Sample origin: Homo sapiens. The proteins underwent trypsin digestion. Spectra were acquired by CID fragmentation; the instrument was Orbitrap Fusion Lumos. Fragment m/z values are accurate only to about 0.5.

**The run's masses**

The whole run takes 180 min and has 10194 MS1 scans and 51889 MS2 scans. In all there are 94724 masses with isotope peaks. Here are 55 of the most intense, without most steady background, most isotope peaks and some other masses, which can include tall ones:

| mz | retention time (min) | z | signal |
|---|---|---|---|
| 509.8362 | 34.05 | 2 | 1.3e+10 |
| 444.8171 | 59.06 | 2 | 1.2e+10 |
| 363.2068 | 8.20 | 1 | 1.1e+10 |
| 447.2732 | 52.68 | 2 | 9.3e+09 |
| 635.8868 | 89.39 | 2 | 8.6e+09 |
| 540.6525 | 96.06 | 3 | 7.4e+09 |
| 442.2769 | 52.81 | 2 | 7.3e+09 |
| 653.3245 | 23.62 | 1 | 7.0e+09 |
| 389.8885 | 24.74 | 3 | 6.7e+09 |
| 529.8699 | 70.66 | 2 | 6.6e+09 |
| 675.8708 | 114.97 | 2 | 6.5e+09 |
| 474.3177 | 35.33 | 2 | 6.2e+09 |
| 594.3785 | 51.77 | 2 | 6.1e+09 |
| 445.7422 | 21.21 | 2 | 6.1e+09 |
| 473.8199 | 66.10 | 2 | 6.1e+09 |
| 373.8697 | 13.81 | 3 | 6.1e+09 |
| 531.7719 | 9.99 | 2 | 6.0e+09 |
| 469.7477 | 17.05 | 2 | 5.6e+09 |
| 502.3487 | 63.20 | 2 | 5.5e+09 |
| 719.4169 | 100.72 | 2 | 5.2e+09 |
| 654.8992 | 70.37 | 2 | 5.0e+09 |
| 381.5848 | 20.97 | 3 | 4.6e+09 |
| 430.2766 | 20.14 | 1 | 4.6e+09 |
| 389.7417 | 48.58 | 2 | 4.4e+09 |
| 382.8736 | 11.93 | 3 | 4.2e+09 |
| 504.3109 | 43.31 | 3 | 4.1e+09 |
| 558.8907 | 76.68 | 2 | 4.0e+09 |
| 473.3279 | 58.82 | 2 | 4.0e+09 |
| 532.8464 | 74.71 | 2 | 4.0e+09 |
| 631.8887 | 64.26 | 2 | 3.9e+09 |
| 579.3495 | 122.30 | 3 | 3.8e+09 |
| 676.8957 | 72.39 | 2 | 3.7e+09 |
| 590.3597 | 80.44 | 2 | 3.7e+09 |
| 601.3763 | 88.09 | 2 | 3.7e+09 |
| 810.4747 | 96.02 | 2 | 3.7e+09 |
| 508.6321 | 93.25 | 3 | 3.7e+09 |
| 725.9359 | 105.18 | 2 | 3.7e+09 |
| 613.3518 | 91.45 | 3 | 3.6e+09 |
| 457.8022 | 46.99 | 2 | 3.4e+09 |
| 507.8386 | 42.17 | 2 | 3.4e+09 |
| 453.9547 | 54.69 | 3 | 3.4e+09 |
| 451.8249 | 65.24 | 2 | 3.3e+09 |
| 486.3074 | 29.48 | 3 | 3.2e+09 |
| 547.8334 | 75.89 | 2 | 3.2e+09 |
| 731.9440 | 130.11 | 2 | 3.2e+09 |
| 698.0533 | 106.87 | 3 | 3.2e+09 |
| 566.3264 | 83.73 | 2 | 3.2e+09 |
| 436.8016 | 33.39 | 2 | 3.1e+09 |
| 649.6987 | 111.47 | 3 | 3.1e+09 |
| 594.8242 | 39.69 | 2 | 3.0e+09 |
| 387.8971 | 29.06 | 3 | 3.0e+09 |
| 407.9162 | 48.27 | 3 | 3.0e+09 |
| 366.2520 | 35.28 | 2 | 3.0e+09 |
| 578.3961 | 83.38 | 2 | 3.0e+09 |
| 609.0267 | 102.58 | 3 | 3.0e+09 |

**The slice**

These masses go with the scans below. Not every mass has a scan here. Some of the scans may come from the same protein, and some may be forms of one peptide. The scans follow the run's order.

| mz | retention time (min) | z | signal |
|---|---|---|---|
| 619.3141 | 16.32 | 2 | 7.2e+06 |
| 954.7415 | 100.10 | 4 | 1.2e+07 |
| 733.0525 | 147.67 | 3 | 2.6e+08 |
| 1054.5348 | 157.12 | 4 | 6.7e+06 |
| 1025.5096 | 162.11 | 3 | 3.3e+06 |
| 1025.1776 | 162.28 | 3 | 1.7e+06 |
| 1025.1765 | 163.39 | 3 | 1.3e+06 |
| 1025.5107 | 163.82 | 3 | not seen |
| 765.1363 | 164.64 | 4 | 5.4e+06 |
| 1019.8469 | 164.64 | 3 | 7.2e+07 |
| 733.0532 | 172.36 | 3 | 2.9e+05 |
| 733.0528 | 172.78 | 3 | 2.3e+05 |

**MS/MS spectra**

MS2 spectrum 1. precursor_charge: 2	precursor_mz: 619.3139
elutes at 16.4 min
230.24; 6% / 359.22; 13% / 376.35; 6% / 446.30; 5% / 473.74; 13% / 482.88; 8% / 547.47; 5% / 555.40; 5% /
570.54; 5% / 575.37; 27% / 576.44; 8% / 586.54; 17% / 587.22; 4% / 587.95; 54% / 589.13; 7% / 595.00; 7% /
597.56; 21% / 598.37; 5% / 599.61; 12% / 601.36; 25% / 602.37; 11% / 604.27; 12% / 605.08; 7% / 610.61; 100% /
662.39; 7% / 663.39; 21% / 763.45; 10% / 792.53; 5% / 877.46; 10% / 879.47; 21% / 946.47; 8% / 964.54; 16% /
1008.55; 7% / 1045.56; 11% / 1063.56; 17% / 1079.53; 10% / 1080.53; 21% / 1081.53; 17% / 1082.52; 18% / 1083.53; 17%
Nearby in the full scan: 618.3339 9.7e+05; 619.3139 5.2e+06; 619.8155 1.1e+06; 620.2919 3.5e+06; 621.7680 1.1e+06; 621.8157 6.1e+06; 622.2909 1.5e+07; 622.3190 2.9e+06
Fragment assignments:
359.22 b1
446.30 b2
547.47 a3
575.37 b3
610.61 parent-H2O^2+
662.39 b4
663.39 y6
763.45 b5
792.53 y7
877.46 b6
879.47 y8
946.47 b7-H2O
964.54 b7
1045.56 b8-H2O
1063.56 b8
ID: [+229.1629]-ESESTNSVR
Confidence in the match: 99%
Next best: none close

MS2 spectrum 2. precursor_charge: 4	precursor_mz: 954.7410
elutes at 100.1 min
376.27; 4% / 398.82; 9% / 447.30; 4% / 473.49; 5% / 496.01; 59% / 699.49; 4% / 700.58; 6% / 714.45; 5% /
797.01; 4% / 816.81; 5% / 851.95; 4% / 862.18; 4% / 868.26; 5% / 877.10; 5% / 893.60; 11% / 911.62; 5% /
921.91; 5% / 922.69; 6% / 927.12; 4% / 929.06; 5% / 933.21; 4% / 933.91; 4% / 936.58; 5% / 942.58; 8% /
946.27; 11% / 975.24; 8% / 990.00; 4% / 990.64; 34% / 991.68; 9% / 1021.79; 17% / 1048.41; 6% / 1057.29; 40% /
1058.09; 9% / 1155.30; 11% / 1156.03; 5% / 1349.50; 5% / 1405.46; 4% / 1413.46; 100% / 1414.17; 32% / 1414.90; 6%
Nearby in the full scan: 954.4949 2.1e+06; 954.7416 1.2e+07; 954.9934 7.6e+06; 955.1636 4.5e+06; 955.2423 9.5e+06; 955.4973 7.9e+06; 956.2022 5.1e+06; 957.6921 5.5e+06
Fragment assignments:
376.27 y1
398.82 y5^2+
447.30 y6^2+
473.49 y2
496.01 y7^2+
699.49 y4
851.95 y14^2+
893.60 y6
990.64 y7
991.68 y7 isotope
1021.79 b14^2+
1057.29 b15^2+
1155.30 b17^2+
1349.50 b21^2+
1413.46 b22^2+
ID: [+229.1629]-DEPGEQVELK[+229.1629]EEAEAPVEDGSQPPPPEPK[+229.1629] via the M+1 peak
Confidence in the match: 85%
Next best: none close

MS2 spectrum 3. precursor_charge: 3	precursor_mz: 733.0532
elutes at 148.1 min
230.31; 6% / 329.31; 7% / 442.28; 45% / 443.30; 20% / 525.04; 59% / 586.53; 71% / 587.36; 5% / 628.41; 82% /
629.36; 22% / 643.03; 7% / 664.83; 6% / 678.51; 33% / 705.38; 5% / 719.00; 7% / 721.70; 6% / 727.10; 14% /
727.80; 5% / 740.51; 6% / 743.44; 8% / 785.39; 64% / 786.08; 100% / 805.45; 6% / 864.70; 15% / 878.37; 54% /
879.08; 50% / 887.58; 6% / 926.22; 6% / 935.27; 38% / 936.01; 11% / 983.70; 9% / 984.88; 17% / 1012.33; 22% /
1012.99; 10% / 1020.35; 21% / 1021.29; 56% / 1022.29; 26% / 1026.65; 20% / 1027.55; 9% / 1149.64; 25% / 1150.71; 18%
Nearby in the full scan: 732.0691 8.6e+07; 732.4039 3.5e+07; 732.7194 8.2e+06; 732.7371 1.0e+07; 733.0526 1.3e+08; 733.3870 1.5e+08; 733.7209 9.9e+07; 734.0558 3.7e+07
Fragment assignments: no ion series assigned
ID: no confident match

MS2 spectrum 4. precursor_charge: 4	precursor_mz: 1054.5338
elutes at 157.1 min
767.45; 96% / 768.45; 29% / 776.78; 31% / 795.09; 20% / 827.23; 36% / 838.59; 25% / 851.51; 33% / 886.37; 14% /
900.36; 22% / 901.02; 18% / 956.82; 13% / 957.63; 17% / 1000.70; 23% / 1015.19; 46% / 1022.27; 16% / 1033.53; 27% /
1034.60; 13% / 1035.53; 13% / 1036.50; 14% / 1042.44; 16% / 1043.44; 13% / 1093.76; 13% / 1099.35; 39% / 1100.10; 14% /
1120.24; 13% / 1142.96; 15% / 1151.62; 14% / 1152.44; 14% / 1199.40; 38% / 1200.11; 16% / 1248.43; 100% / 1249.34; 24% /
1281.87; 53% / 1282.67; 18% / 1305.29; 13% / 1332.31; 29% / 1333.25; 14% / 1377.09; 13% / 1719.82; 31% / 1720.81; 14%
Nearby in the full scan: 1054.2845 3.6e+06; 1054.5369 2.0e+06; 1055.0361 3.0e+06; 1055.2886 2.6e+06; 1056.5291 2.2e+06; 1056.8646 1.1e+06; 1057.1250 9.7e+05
Fragment assignments:
767.45 y4
768.45 y4 isotope
776.78 y12^2+
827.23 y13^2+
838.59 y5
1000.70 y16^2+
1015.19 b18^2+
1093.76 y18^2+
1099.35 b20-H2O^2+
1151.62 b21^2+ or y8-H2O
1200.11 y20^2+
1248.43 y21^2+
1281.87 b23^2+
1332.31 b24^2+
1377.09 y24^2+
1719.82 b15
1720.81 b15 isotope
ID: [+229.1629]-GLDEEGEEESSAGSLPLVSVSLFTPLTAAEMAPYMK[+229.1629] via the M+1 peak
Confidence in the match: 90%
Next best: none close

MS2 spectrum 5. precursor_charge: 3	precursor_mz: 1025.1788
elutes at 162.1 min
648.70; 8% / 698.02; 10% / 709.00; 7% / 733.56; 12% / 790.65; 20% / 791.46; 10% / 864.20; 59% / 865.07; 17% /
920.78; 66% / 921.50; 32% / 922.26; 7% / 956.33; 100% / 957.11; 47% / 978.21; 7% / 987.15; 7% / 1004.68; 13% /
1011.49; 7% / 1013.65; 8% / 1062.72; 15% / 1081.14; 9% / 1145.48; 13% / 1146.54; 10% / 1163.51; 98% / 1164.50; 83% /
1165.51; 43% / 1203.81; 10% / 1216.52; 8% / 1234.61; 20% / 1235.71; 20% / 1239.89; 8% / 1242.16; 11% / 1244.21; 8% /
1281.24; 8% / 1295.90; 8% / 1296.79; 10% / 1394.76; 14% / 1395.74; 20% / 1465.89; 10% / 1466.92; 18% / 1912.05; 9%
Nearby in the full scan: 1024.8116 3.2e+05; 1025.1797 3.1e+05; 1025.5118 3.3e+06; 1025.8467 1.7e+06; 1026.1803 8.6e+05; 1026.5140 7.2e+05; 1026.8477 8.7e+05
Fragment assignments:
648.70 b9^2+
698.02 b10^2+
733.56 b11^2+
790.65 b13^2+
864.20 b14^2+
920.78 b15^2+
956.33 b16^2+
1004.68 b17^2+
1145.48 y11-H2O
1146.54 y11-H2O isotope
1163.51 y11
1164.50 y11 isotope
1216.52 y12-H2O
1234.61 y12
1295.90 b9
1296.79 y25-H2O^2+
1394.76 b10
1465.89 b11
ID: [+229.1629]-YAETLFDILVAGGM[+15.9949]LAPGGTLADDMMR
Confidence in the match: 60%
Next best: none close

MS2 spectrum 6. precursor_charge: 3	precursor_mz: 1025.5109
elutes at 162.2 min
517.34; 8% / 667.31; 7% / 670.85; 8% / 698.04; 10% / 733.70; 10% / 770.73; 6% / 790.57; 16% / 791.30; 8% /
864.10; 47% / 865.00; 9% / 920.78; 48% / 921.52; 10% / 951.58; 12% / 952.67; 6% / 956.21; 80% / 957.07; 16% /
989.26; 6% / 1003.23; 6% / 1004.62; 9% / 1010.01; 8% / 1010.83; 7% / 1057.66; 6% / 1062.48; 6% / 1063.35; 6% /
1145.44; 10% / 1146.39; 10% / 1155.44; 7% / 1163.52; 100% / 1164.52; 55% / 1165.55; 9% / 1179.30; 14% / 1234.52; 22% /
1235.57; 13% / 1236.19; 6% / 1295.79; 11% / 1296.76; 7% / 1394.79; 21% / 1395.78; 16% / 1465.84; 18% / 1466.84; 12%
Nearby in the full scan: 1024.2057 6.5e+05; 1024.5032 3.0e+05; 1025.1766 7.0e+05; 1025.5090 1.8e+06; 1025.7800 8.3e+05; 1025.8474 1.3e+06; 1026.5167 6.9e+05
Fragment assignments:
667.31 y5
698.04 b10^2+
733.70 b11^2+
790.57 b13^2+
864.10 b14^2+
920.78 b15^2+
956.21 b16^2+
1003.23 y20^2+
1004.62 b17^2+
1145.44 y11-H2O
1163.52 y11
1164.52 y11 isotope
1234.52 y12
1235.57 y12 isotope
1295.79 b9
1394.79 b10
1395.78 b10 isotope
1465.84 b11
1466.84 b11 isotope
ID: [+229.1629]-YAETLFDILVAGGM[+15.9949]LAPGGTLADDMMR via the M+1 peak
Confidence in the match: 90%
Next best: none close

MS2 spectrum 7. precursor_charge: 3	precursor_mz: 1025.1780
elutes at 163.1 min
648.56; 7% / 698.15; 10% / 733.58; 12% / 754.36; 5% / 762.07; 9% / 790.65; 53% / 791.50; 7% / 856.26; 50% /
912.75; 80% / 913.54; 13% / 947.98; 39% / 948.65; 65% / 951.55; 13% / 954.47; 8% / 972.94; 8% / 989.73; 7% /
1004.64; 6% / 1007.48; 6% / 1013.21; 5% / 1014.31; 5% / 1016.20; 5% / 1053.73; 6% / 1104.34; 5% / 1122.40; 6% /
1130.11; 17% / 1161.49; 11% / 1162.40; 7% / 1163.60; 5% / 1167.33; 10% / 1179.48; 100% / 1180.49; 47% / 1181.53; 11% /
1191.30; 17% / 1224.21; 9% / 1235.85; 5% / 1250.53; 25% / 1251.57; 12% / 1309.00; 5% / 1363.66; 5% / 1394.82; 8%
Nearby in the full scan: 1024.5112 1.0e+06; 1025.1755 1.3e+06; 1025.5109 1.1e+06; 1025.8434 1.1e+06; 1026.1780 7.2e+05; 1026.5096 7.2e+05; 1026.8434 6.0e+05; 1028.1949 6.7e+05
Fragment assignments:
698.15 b10^2+
733.58 b11^2+
754.36 y6
762.07 b12^2+
790.65 b13^2+
856.26 b14^2+
912.75 b15^2+
947.98 b16^2+
954.47 b6
1007.48 y9-H2O
1016.20 b18-H2O^2+
1053.73 b19^2+
1104.34 b20^2+
1161.49 y11-H2O
1179.48 y11
1180.49 y11 isotope
1250.53 y12
1251.57 y12 isotope
1363.66 y13
1394.82 b10
ID: [+229.1629]-YAETLFDILVAGGMLAPGGTLADDM[+15.9949]MR
Confidence in the match: 30%
Next best: [+229.1629]-YAETLFDILVAGGMLAPGGTLADDMM[+15.9949]R [25%]
The fragments leave the site open.

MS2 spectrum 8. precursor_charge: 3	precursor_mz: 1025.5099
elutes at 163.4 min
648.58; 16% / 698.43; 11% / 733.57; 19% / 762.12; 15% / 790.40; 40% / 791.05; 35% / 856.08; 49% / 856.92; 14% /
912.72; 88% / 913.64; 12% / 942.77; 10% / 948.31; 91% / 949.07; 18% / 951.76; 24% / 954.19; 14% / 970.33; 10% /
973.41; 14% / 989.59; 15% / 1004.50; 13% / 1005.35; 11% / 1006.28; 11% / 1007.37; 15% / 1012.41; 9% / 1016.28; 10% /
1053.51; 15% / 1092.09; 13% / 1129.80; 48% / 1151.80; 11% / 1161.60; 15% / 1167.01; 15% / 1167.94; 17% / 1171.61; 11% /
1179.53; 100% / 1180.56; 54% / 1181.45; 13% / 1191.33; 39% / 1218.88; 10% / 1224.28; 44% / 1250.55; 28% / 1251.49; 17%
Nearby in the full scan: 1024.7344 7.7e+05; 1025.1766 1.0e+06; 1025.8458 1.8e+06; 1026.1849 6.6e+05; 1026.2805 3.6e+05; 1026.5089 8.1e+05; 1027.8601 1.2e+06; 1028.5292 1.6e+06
Fragment assignments:
790.40 b13^2+
856.08 b14^2+
912.72 b15^2+
948.31 b16^2+
1007.37 y9-H2O
1016.28 b18-H2O^2+
1053.51 b19^2+
1151.80 b21-H2O^2+
1161.60 y11-H2O
1179.53 y11
1180.56 y11 isotope
1250.55 y12
1251.49 y12 isotope
ID: [+229.1629]-YAETLFDILVAGGMLAPGGTLADDM[+15.9949]MR via the M+1 peak
Confidence in the match: 35%
Next best: none close

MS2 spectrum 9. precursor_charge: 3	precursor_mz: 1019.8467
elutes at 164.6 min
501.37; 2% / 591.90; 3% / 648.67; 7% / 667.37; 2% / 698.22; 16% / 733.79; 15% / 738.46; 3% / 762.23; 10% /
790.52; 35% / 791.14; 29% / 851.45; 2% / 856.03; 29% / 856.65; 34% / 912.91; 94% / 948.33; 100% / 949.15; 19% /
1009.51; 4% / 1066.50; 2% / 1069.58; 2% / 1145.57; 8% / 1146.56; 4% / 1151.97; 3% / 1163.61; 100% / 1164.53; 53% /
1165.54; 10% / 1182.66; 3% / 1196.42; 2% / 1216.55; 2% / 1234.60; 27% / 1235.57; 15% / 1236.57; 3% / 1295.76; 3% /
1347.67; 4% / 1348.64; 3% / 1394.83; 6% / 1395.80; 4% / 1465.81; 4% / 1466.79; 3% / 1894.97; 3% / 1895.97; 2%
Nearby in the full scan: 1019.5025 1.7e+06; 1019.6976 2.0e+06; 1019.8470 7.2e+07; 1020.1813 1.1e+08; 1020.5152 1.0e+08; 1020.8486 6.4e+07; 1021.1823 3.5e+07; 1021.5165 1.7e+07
Fragment assignments:
591.90 b8^2+
667.37 y5
698.22 b10^2+
733.79 b11^2+
738.46 y6
762.23 b12^2+
790.52 b13^2+
851.45 y7
856.03 b14^2+
912.91 b15^2+
948.33 b16^2+
1009.51 y9
1066.50 y10
1069.58 b7
1145.57 y11-H2O
1163.61 y11
1164.53 y11 isotope
1216.55 y12-H2O
1234.60 y12
1235.57 y12 isotope
1295.76 b9
1347.67 y13
1348.64 y13 isotope
1394.83 b10
1395.80 b10 isotope
1465.81 b11
1466.79 b11 isotope
1894.97 b16
1895.97 b16 isotope
ID: [+229.1629]-YAETLFDILVAGGMLAPGGTLADDMMR
Confidence in the match: 99%
Next best: none close

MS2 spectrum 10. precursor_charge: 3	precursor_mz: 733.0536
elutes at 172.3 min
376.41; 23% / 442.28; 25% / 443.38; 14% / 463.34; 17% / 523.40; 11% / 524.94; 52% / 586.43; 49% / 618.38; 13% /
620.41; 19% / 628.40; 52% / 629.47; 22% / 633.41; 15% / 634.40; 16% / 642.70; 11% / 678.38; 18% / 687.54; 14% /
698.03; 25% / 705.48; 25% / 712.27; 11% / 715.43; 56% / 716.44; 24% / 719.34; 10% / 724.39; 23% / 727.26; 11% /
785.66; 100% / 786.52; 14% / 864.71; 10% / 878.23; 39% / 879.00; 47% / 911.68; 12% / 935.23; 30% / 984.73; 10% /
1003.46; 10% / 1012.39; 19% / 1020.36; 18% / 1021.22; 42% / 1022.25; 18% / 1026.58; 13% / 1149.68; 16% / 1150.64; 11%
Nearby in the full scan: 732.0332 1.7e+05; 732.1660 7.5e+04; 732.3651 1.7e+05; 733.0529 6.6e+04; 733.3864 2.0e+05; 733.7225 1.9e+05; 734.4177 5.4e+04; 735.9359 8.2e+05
Fragment assignments:
442.28 y4
523.40 b3-NH3
524.94 y10^2+
628.40 y6
629.47 y6 isotope
727.26 parent-H2O^3+
785.66 b12^2+
878.23 y16^2+
935.23 y17^2+
1012.39 b17^2+
1149.68 b8
1150.64 b8 isotope
ID: [+229.1629]-VNPTVFFDIAVDGEPLGR and a sodium ion in place of a proton (+21.982 Da), position not fixed by the fragments
Confidence in the match: 40%
Next best: none close

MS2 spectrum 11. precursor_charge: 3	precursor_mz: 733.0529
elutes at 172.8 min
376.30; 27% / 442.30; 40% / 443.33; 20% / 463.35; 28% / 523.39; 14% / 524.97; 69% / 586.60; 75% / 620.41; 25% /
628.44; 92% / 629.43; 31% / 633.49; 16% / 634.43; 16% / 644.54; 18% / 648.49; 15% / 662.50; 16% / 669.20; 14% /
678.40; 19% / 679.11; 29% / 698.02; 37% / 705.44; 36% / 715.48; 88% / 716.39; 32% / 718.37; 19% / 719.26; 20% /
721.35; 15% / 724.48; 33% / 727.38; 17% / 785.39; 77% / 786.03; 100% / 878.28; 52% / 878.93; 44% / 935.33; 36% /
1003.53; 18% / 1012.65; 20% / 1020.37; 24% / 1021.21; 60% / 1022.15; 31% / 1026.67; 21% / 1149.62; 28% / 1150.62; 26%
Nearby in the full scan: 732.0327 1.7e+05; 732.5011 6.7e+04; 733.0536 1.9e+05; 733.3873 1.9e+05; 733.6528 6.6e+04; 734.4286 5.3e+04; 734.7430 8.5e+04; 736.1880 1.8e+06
Fragment assignments:
442.30 y4
523.39 b3-NH3
524.97 y10^2+
628.44 y6
629.43 y6 isotope
727.38 parent-H2O^3+
785.39 b12^2+
878.93 b14^2+
935.33 y9 or y17^2+
1149.62 b8
1150.62 b8 isotope
ID: [+229.1629]-VNPTVFFDIAVDGEPLGR with a sodium ion in place of a proton (+21.982 Da) (unlocalised)
Confidence in the match: 40%
Next best: none close

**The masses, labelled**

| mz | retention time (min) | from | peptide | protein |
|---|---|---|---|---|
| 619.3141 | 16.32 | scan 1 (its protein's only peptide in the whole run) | [+229.1629]-ESESTNSVR | TRPM7 (rests on one peptide) |
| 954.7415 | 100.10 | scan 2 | [+229.1629]-DEPGEQVELK[+229.1629]EEAEAPVEDGSQPPPPEPK[+229.1629] via the M+1 peak | HYOU1 |
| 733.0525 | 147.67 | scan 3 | unlabelled | - |
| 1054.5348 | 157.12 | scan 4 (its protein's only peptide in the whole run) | [+229.1629]-GLDEEGEEESSAGSLPLVSVSLFTPLTAAEMAPYMK[+229.1629] via the M+1 peak | INTS1 (rests on one peptide) |
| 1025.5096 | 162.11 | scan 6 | [+229.1629]-YAETLFDILVAGGM[+15.9949]LAPGGTLADDMMR via the M+1 peak | BZW1 |
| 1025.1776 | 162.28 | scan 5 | [+229.1629]-YAETLFDILVAGGM[+15.9949]LAPGGTLADDMMR (uncertain) | BZW1, if the peptide is right |
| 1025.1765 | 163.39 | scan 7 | [+229.1629]-YAETLFDILVAGGMLAPGGTLADDM[+15.9949]MR (only a guess) | BZW1, if the peptide is right |
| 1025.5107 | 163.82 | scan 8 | [+229.1629]-YAETLFDILVAGGMLAPGGTLADDM[+15.9949]MR via the M+1 peak (only a guess) | BZW1, if the peptide is right |
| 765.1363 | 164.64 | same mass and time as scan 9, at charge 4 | [+229.1629]-YAETLFDILVAGGMLAPGGTLADDMMR | BZW1 |
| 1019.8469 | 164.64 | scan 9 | [+229.1629]-YAETLFDILVAGGMLAPGGTLADDMMR | BZW1 |
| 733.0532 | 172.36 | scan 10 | [+229.1629]-VNPTVFFDIAVDGEPLGR plus a sodium ion in place of a proton (+21.982 Da), site not determined (only a guess) | PPIA, if the peptide is right |
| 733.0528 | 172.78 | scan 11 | [+229.1629]-VNPTVFFDIAVDGEPLGR, carrying a sodium ion in place of a proton (+21.982 Da) at an undetermined site (only a guess) | PPIA, if the peptide is right |